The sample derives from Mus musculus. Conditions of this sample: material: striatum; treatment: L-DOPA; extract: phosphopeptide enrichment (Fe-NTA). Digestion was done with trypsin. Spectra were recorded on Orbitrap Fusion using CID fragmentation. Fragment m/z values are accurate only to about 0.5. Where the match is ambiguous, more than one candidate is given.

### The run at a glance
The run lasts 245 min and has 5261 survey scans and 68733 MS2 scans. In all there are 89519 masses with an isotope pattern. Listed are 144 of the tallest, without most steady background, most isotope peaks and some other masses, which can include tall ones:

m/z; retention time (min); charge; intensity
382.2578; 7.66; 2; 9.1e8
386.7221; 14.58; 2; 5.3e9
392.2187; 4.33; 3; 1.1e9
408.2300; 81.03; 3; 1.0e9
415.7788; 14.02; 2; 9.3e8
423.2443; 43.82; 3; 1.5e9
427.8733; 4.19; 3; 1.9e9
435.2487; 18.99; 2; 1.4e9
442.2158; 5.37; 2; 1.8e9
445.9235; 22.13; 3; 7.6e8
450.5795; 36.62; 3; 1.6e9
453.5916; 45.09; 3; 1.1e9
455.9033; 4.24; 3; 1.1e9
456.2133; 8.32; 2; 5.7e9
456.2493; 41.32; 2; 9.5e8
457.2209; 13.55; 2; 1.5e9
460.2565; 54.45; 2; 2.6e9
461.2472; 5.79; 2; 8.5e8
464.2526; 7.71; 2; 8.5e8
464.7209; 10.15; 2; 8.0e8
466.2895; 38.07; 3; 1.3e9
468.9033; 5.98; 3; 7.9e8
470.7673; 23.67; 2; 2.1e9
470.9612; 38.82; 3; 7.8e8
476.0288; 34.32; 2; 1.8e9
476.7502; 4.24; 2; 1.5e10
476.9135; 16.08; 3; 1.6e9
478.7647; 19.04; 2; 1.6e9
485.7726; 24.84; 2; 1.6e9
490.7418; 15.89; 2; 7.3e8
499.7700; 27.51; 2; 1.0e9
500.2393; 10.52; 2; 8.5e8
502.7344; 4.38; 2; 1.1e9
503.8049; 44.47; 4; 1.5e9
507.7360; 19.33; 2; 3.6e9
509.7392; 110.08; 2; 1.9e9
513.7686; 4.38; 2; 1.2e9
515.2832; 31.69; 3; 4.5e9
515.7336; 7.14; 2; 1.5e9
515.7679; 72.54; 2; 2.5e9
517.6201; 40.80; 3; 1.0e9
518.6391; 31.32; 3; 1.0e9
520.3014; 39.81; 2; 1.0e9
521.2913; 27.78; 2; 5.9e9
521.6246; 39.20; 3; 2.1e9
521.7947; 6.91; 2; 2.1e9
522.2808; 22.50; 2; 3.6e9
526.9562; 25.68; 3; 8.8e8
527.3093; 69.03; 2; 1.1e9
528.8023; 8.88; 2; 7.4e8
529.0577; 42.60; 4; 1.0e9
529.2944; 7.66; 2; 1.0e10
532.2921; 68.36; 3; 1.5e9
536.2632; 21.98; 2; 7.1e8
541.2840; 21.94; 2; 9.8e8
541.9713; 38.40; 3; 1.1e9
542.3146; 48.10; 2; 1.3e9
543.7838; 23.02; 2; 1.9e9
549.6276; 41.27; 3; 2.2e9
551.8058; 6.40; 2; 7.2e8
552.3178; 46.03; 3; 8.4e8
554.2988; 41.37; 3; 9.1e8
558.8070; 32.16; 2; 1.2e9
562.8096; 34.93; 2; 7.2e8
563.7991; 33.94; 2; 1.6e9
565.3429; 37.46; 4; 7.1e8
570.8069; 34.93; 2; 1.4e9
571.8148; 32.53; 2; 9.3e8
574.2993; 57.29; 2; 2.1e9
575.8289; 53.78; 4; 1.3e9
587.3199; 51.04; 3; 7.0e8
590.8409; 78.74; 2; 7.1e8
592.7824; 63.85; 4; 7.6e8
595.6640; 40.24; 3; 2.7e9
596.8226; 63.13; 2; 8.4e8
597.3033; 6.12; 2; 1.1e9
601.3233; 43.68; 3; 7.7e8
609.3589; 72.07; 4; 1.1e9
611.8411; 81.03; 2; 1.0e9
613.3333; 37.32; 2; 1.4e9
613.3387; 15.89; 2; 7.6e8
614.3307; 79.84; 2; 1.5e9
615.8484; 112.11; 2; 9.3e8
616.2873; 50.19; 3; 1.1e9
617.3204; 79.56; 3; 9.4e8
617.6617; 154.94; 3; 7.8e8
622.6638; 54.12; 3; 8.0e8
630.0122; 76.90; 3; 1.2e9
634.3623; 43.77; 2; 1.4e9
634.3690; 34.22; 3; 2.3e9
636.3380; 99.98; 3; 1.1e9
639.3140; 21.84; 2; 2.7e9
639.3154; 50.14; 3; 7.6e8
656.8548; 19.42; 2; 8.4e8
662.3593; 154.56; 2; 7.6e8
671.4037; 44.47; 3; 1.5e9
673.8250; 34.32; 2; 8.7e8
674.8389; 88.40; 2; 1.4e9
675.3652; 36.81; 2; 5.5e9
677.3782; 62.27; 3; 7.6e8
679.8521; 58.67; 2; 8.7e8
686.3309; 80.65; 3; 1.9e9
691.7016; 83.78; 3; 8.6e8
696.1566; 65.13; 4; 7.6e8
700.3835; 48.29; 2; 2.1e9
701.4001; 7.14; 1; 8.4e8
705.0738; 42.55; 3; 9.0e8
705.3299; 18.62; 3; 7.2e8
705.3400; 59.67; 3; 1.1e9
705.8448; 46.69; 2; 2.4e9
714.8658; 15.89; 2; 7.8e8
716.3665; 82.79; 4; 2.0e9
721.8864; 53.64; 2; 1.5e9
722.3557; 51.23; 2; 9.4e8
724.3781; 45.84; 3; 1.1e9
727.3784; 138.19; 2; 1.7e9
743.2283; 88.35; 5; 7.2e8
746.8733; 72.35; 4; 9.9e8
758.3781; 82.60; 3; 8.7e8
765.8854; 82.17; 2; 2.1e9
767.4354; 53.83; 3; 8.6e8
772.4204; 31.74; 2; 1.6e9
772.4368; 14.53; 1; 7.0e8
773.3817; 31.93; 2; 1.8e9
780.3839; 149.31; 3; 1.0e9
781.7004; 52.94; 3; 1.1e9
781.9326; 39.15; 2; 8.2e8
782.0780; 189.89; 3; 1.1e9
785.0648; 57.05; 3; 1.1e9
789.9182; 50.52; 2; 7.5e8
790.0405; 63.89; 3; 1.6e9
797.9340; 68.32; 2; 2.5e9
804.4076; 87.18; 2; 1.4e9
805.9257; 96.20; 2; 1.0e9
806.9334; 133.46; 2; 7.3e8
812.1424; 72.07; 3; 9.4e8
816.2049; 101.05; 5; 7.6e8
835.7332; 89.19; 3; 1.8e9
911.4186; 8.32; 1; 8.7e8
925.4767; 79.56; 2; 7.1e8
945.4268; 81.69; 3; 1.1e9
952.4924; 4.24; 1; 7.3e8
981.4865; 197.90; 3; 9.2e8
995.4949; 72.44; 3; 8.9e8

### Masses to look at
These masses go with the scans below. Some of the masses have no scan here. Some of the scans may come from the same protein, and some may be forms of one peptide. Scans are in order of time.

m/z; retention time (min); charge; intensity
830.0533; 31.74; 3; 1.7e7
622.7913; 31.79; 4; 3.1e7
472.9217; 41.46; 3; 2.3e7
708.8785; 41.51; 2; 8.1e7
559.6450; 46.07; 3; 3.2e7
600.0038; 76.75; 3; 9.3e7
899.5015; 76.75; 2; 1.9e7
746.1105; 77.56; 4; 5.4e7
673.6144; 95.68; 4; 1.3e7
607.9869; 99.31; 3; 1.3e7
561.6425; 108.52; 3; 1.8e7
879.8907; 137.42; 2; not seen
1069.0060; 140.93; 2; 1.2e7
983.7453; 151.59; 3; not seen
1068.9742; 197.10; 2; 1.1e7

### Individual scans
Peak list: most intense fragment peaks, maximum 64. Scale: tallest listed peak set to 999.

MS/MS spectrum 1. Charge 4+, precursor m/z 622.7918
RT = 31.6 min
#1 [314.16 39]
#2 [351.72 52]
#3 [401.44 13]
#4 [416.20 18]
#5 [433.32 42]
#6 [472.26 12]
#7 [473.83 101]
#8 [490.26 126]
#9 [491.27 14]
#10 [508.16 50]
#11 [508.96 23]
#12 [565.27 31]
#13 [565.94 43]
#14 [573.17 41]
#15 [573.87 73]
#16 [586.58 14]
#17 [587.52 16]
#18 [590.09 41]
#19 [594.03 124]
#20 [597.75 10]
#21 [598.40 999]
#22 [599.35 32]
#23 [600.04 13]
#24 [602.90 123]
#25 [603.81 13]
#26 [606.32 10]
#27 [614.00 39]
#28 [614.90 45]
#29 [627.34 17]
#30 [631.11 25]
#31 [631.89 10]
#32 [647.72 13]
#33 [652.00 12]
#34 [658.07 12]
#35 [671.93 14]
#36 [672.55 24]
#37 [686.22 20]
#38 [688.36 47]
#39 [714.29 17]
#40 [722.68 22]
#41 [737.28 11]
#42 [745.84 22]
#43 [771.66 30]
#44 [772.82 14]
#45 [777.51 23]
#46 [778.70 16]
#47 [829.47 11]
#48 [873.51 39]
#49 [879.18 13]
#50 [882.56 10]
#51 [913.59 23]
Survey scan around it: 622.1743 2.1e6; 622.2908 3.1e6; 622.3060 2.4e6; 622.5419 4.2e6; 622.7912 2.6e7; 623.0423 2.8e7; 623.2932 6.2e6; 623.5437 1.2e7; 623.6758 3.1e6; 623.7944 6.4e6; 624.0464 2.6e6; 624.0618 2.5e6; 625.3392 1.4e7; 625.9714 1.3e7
Top candidate: (+229.16)-K(+229.16)DEDS(+79.97)DDESQSSHGGK(+229.16)
Match probability: 99%
Also possible: n/a
Source protein: E3 UFM1-protein ligase 1 (Ufl1, Q8CCJ3)
Matched peaks: {"433.32": "y2", "490.26": "y3", "314.16": "y4++", "351.72": "b2++", "473.83": "b4++", "614.90": "b6++", "565.94": "b6-H3PO4++", "598.40": "parent-H3PO4++++", "491.27": "y3 M+1"}

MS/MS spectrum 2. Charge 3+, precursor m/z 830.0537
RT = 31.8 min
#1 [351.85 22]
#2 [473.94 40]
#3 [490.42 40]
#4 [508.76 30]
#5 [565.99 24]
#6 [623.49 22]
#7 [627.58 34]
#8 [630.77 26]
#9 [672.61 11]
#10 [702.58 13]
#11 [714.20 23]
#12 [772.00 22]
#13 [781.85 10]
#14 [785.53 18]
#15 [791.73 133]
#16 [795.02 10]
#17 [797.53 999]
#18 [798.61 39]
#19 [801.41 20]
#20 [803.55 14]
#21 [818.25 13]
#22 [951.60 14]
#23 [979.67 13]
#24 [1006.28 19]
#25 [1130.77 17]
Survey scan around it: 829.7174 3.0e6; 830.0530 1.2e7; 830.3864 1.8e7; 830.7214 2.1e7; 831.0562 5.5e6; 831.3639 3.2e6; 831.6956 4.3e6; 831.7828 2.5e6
Same neutral mass as scan 1, at another charge and at about the same time. Shared peaks include that scan's b2++, b4++ and y3.
Top candidate: (+229.16)-K(+229.16)DEDS(+79.97)DDESQSSHGGK(+229.16)
Match probability: 99%
Also possible: n/a
Source protein: E3 UFM1-protein ligase 1 (Ufl1, Q8CCJ3)
Matched peaks: {"490.42": "y3", "627.58": "y4", "630.77": "y10++", "702.58": "b2", "351.85": "b2++", "473.94": "b4++", "565.99": "b6-H3PO4++", "623.49": "b7-H3PO4++", "797.53": "parent-H3PO4+++"}

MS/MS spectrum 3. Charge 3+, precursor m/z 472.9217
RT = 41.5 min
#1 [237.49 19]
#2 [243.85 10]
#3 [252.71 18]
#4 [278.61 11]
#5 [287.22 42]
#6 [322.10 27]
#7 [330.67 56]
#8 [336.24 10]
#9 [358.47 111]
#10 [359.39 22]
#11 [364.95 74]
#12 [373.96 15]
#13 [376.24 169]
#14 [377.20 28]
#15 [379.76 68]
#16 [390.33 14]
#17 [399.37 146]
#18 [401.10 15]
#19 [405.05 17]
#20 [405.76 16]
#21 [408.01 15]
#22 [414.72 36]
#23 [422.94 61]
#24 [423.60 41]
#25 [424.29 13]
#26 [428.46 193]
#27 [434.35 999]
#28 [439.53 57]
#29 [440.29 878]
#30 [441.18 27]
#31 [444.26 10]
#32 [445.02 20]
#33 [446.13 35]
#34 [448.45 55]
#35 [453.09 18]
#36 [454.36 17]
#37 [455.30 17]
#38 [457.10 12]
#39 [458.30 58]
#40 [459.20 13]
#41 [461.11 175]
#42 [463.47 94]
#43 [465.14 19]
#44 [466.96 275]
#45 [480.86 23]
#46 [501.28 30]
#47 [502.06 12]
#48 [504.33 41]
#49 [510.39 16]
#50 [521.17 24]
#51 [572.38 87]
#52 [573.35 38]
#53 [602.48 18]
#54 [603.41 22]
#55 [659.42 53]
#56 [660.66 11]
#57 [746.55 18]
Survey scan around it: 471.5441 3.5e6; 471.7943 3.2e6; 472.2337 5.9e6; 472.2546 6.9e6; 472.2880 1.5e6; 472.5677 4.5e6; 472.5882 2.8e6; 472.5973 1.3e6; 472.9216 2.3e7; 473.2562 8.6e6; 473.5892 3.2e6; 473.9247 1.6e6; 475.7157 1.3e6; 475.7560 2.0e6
Top candidate: (+229.16)-ATVASSS(+79.97)QK(+229.16)
Match probability: 95%
Also possible: (+229.16)-ATVASS(+79.97)SQK(+229.16) - 5%
Source protein: Septin-9 (Septin9, Q80UG5)
Matched peaks for the leading candidate: {"376.24": "y1", "504.33": "y2", "379.76": "y4++", "501.28": "b3", "572.38": "b4", "659.42": "b5", "440.29": "parent-H3PO4+++", "466.96": "parent-H2O+++", "377.20": "y1 M+1"}

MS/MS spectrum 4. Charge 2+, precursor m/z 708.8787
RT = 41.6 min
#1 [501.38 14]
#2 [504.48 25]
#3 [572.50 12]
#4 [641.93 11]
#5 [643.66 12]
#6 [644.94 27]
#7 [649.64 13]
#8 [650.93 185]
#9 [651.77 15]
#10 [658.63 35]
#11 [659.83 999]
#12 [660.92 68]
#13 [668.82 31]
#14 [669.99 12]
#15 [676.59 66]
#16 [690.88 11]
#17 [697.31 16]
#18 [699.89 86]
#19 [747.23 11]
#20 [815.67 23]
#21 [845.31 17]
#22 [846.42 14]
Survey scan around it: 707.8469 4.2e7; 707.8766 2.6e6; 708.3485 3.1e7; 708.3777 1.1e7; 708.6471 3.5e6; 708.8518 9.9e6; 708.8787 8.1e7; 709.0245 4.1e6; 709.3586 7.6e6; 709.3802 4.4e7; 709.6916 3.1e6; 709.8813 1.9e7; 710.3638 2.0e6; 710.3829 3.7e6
Top candidate: (+229.16)-ATVAS(+79.97)SSQK(+229.16)
Match probability: 35%
Also possible: (+229.16)-ATVASSS(+79.97)QK(+229.16) - 30%; (+229.16)-ATVASS(+79.97)SQK(+229.16) - 25%
Source protein: Septin-9 (Septin9, Q80UG5)
Matched peaks for the leading candidate: {"504.48": "y2", "815.67": "b7-H3PO4", "659.83": "parent-H3PO4++", "699.89": "parent-H2O++"}

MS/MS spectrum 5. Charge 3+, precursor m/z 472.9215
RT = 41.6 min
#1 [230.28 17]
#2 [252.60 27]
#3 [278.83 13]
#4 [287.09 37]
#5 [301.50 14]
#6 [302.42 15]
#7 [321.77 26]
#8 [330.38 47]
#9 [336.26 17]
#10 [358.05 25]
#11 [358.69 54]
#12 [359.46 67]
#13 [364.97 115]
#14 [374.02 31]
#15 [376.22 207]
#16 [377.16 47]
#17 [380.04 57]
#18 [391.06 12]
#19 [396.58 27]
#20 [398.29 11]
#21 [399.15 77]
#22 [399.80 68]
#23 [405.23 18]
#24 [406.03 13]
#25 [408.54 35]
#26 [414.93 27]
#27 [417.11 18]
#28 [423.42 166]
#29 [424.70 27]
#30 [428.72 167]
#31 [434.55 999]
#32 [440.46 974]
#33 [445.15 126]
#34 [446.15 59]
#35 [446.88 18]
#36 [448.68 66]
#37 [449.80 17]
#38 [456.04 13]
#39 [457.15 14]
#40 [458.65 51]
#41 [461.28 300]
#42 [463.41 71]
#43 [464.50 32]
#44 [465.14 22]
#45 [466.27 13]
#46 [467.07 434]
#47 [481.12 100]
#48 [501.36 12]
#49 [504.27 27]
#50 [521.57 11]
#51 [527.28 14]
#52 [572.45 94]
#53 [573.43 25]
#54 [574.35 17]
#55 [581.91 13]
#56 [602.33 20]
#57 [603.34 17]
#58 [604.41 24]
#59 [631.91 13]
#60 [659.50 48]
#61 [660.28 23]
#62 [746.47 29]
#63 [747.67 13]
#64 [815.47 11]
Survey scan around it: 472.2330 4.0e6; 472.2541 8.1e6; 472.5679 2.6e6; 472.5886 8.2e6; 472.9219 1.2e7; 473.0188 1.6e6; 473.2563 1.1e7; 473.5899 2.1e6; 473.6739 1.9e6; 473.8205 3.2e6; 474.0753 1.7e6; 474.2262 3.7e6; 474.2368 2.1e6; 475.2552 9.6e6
Same precursor as scan 3 and at about the same time. Recurring here: that scan's b4, b5, y1 and y2.
Top candidate: (+229.16)-ATVASSS(+79.97)QK(+229.16)
Match probability: 60%
Also possible: (+229.16)-ATVASS(+79.97)SQK(+229.16) - 35%
Source protein: Septin-9 (Septin9, Q80UG5)
Matched peaks for the leading candidate: {"376.22": "y1", "504.27": "y2", "423.42": "y5++", "572.45": "b4", "659.50": "b5", "746.47": "b6", "364.97": "b6-H2O++", "408.54": "b7-H3PO4++", "440.46": "parent-H3PO4+++", "467.07": "parent-H2O+++", "377.16": "y1 M+1"}

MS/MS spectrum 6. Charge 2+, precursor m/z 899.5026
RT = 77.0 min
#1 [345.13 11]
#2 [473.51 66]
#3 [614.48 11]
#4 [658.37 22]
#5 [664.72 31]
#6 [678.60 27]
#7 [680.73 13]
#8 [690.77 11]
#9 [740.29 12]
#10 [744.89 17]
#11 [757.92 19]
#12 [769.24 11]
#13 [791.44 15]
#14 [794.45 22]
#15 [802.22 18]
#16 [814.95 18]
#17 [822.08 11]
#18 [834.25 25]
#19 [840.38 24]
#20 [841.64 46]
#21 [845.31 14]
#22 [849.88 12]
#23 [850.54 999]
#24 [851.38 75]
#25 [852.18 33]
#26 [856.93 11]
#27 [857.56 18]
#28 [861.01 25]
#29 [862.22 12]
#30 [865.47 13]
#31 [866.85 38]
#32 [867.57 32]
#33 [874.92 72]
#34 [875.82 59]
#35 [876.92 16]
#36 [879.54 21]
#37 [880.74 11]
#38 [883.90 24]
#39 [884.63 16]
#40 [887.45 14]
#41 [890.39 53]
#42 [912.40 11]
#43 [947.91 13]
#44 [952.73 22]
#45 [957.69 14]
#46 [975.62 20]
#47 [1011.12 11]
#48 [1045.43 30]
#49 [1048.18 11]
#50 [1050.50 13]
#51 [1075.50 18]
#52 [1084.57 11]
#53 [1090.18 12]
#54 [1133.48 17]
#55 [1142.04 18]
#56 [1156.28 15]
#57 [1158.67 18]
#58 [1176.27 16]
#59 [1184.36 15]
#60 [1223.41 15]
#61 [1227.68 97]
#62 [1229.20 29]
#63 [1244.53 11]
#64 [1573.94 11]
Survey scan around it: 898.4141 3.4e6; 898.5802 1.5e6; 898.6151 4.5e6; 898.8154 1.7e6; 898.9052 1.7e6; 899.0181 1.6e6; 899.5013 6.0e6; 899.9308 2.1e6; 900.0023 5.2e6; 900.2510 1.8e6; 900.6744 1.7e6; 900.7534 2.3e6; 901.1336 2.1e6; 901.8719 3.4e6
Top candidate: (+229.16)-DVDK(+229.16)ELS(+79.97)PK(+229.16)
Match probability: 90%
Also possible: n/a
Source protein: Clavesin-2 (Clvs2, Q8BG92)
Matched peaks: {"473.51": "y2", "1045.43": "b5", "1227.68": "b7-H3PO4", "850.54": "parent-H3PO4++", "890.39": "parent-H2O++"}

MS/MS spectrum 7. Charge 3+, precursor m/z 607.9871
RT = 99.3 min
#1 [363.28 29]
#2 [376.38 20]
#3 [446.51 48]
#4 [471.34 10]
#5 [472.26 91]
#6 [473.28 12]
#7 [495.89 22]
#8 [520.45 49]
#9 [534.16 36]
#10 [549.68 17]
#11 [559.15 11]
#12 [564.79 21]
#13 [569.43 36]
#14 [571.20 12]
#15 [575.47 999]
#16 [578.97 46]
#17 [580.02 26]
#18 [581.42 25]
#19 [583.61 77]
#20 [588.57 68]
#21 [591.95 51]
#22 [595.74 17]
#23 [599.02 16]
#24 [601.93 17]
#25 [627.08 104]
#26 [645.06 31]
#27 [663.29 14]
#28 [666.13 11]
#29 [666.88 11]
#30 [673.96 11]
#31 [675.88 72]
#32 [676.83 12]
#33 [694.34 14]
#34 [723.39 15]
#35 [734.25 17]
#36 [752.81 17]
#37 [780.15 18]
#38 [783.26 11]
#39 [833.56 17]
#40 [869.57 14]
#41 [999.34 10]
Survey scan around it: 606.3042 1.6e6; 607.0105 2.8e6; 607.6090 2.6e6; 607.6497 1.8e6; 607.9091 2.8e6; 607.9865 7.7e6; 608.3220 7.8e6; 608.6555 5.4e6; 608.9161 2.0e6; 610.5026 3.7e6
Top candidate: (+229.16)-LEPRPS(+79.97)VAEVPYR
Match probability: 99%
Also possible: n/a
Source protein: Septin-9 (Septin9, Q80UG5)
Matched peaks: {"534.16": "y4", "675.88": "y11++", "472.26": "b2", "569.43": "b3", "363.28": "b4++", "446.51": "b6-H3PO4++", "495.89": "b7-H3PO4++", "627.08": "y11-H3PO4++ or y10++", "575.47": "parent-H3PO4+++", "473.28": "b2 M+1"}

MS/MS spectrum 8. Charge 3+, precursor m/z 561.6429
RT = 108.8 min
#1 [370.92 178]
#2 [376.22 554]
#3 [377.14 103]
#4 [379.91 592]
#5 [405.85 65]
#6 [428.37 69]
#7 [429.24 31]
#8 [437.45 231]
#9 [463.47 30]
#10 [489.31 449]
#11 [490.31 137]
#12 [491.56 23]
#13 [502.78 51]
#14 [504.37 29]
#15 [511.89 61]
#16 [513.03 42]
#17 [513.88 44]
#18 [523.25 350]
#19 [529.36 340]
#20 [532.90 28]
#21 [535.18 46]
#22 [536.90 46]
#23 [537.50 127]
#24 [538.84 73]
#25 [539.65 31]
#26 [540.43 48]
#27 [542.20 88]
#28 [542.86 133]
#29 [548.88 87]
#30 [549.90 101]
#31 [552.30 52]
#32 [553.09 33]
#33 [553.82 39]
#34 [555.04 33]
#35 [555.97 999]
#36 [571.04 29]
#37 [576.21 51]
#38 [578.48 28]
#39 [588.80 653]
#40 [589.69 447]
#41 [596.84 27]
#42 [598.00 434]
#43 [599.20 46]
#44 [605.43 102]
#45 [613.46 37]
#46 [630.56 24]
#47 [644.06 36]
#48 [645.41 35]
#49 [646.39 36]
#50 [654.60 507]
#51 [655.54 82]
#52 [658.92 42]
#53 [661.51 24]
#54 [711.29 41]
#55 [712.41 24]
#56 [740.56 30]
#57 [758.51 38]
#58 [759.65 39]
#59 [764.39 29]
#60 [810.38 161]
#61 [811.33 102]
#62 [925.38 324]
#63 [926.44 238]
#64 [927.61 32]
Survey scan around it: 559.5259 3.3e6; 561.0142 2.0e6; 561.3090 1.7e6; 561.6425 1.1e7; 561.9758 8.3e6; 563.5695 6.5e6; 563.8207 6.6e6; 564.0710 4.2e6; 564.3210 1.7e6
Top candidate: (+229.16)-SQS(+79.97)VVDPTALK(+229.16)
Match probability: 85%
Also possible: (+229.16)-S(+79.97)QSVVDPTALK(+229.16) - 15%
Source protein: Clavesin-2 (Clvs2, Q8BG92)
Matched peaks for the leading candidate: {"376.22": "y1", "489.31": "y2", "661.51": "y4", "758.51": "y5", "379.91": "y5++", "437.45": "y6++", "711.29": "b4", "810.38": "b5", "925.38": "b6", "598.00": "b9++", "654.60": "b10++", "542.20": "y3-H2O", "370.92": "y5-H2O++", "548.88": "b9-H3PO4++", "588.80": "b9-H2O++", "605.43": "b10-H3PO4++", "529.36": "parent-H3PO4+++", "555.97": "parent-H2O+++", "377.14": "y1 M+1", "490.31": "y2 M+1", "811.33": "b5 M+1", "926.44": "b6 M+1"}

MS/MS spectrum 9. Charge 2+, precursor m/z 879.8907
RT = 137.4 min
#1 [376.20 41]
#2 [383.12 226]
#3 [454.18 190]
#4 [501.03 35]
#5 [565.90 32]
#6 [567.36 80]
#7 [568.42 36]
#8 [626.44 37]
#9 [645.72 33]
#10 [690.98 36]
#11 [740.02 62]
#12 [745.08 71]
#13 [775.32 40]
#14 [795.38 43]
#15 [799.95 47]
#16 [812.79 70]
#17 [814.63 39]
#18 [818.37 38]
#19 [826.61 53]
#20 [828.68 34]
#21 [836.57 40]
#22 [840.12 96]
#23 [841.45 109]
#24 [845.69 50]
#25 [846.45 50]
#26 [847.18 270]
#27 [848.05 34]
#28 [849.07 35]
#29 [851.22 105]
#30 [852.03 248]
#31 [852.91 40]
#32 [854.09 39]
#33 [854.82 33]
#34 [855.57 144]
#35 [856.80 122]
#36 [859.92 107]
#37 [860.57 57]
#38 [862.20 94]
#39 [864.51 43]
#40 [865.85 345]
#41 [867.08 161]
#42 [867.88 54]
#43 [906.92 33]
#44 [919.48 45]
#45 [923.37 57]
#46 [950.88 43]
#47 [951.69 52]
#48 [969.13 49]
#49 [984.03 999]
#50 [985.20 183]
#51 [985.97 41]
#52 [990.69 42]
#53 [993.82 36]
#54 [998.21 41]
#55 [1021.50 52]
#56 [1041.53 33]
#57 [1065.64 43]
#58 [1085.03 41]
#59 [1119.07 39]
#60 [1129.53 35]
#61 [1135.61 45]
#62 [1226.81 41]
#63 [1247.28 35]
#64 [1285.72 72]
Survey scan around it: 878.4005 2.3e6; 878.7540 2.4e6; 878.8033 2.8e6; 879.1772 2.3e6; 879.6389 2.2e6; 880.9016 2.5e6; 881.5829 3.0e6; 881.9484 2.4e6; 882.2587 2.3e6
Top candidate: none found

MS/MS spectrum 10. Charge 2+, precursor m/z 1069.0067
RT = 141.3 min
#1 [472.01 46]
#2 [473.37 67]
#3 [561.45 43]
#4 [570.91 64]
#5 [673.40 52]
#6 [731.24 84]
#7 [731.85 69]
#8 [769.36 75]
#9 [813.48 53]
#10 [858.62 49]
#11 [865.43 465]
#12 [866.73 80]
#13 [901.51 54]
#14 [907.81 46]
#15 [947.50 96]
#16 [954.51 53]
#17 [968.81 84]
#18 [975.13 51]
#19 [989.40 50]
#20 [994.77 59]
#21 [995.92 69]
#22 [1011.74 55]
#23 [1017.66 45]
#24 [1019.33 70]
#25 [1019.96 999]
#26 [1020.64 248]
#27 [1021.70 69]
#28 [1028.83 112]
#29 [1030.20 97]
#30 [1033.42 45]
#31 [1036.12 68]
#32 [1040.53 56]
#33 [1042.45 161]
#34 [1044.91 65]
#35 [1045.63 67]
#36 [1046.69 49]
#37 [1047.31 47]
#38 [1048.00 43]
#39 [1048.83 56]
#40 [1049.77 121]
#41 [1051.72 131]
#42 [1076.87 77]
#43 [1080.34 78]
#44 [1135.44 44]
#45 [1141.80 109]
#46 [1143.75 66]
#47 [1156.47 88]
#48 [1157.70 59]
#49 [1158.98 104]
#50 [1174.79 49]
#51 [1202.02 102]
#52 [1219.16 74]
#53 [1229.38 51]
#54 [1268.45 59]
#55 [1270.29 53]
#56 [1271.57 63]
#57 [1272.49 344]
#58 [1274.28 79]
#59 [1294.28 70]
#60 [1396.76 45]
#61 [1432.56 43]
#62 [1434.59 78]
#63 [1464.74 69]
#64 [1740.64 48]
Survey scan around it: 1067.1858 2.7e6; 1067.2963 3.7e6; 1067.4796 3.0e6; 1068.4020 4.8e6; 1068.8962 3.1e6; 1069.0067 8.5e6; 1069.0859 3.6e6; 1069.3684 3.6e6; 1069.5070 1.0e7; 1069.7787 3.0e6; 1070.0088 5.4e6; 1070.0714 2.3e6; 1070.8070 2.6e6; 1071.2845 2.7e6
Top candidate: (+229.16)-S(+79.97)FEVEEIEPPNSTPPR
Match probability: 90%
Also possible: n/a
Source protein: Septin-9 (Septin9, Q80UG5)
Matched peaks: {"865.43": "y8", "1464.74": "y13", "673.40": "b3", "901.51": "b5", "1030.20": "b6", "1272.49": "b8", "1045.63": "b7-H3PO4", "1271.57": "b9-H3PO4", "1019.96": "parent-H3PO4++", "1046.69": "b7-H3PO4 M+1"}

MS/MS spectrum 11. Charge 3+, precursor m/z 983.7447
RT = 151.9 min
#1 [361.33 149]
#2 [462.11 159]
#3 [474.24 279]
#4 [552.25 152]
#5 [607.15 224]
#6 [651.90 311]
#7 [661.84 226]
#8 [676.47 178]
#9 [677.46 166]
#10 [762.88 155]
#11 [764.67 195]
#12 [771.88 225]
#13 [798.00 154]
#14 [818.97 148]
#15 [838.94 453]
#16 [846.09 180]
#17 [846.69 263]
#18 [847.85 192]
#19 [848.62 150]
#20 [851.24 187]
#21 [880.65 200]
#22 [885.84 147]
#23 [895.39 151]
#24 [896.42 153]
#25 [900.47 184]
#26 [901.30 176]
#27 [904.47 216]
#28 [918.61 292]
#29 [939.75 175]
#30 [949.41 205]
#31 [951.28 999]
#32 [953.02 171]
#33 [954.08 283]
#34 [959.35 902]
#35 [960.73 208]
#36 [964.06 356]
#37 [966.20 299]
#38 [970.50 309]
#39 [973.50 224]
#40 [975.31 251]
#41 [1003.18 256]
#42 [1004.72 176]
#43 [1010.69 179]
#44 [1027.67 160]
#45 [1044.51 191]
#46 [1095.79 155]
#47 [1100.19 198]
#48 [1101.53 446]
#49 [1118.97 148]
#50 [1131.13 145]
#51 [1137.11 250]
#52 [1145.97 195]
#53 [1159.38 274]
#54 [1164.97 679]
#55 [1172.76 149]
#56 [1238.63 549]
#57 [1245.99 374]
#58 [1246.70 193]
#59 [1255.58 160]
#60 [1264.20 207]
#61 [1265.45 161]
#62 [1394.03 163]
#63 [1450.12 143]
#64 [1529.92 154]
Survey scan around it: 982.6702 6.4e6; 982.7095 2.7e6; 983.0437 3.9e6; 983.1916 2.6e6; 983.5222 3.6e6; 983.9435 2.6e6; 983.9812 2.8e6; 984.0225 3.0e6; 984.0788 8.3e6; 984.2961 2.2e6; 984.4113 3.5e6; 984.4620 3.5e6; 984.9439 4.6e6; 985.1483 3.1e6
Top candidate: (+229.16)-DS(+79.97)DQVAQSDGEES(+79.97)PAAEEQLLGER
Match probability: 75%
Also possible: (+229.16)-DSDQVAQS(+79.97)DGEES(+79.97)PAAEEQLLGER - 10%; other - 15%
Source protein: Protein transport protein Sec31A (Sec31a, Q3UPL0)
Matched peaks for the leading candidate: {"361.33": "y3", "474.24": "y4", "973.50": "y8", "1044.51": "y9", "1255.58": "b9", "1238.63": "b20++", "838.94": "y15-H2O++", "964.06": "y18-H3PO4++", "904.47": "b15-H3PO4++", "1245.99": "b21-H3PO4++", "951.28": "parent-H3PO4+++"}

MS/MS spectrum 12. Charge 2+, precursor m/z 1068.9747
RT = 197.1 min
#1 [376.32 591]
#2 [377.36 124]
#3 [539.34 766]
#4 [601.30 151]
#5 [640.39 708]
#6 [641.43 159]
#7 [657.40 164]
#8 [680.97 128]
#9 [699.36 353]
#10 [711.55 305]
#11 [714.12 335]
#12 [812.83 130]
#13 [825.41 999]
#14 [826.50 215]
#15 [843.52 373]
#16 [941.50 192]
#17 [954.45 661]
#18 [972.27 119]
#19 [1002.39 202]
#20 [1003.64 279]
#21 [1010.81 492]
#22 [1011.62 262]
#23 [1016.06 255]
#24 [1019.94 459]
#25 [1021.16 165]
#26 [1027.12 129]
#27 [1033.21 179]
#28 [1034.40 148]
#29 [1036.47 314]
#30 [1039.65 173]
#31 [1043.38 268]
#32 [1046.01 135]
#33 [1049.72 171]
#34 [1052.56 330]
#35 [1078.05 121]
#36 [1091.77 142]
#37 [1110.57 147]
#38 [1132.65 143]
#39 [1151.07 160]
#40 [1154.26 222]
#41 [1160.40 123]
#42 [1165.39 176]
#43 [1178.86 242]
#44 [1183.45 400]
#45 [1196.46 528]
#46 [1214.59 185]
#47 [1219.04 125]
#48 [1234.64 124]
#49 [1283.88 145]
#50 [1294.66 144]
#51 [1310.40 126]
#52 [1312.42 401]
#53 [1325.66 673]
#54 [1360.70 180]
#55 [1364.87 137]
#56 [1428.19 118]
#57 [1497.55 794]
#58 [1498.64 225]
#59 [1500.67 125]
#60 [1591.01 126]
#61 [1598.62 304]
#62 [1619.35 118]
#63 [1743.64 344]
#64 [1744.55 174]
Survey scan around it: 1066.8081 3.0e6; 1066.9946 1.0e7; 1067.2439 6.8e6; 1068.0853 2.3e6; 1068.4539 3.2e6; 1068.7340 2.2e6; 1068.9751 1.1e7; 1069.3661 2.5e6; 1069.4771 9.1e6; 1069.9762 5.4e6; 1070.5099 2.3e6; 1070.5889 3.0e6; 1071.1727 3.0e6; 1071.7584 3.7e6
Top candidate: (+42.01)-GS(+79.97)TDTDIEELENATYK(+229.16)
Match probability: 55%
Also possible: (+42.01)-GST(+79.97)DTDIEELENATYK(+229.16) - 30%; (+42.01)-GSTDT(+79.97)DIEELENATYK(+229.16) - 10%
Source protein: Dual specificity calcium/calmodulin-dependent 3',5'-cyclic nucleotide phosphodiesterase 1A (Pde1a, Q61481)
Matched peaks for the leading candidate: {"376.32": "y1", "539.34": "y2", "640.39": "y3", "711.55": "y4", "825.41": "y5", "954.45": "y6", "1196.46": "y8", "1325.66": "y9", "699.36": "b6", "1183.45": "b10", "1312.42": "b11", "1497.55": "b13", "1598.62": "b14", "601.30": "b6-H3PO4", "1165.39": "b10-H2O", "1214.59": "b11-H3PO4", "1500.67": "b14-H3PO4", "1743.64": "b15-H2O", "1019.94": "parent-H3PO4++", "377.36": "y1 M+1", "641.43": "y3 M+1", "826.50": "y5 M+1", "1498.64": "b13 M+1", "1744.55": "b15-H2O M+1"}

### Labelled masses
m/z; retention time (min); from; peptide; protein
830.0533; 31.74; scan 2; (+229.16)-K(+229.16)DEDS(+79.97)DDESQSSHGGK(+229.16); Ufl1
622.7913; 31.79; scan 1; (+229.16)-K(+229.16)DEDS(+79.97)DDESQSSHGGK(+229.16); Ufl1
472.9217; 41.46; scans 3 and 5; (+229.16)-ATVASSS(+79.97)QK(+229.16) (site uncertain); Septin9
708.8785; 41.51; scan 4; (+229.16)-ATVAS(+79.97)SSQK(+229.16) (site uncertain); Septin9
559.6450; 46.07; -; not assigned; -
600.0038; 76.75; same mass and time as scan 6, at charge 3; (+229.16)-DVDK(+229.16)ELS(+79.97)PK(+229.16); Clvs2
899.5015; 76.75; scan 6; (+229.16)-DVDK(+229.16)ELS(+79.97)PK(+229.16); Clvs2
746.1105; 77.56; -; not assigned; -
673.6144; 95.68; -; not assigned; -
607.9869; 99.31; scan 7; (+229.16)-LEPRPS(+79.97)VAEVPYR; Septin9
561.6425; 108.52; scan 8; (+229.16)-SQS(+79.97)VVDPTALK(+229.16) (site uncertain); Clvs2
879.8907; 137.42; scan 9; not assigned; -
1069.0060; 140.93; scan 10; (+229.16)-S(+79.97)FEVEEIEPPNSTPPR; Septin9
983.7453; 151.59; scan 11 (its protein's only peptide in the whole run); (+229.16)-DS(+79.97)DQVAQSDGEES(+79.97)PAAEEQLLGER (site uncertain); Sec31a (rests on one peptide)
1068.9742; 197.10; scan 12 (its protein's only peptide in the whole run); (+42.01)-GS(+79.97)TDTDIEELENATYK(+229.16) (site uncertain); Pde1a (rests on one peptide)

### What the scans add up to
- Scans 3, 4, 5, 7 and 10: 3 peptides of Septin-9 (Septin9, Q80UG5). These scans cover residues 30-45, 54-62 and 223-235 of its 583 residues.
- Scans 6 and 8: 2 peptides of Clavesin-2 (Clvs2, Q8BG92). These scans cover residues 287-295 and 300-310 of its 327 residues.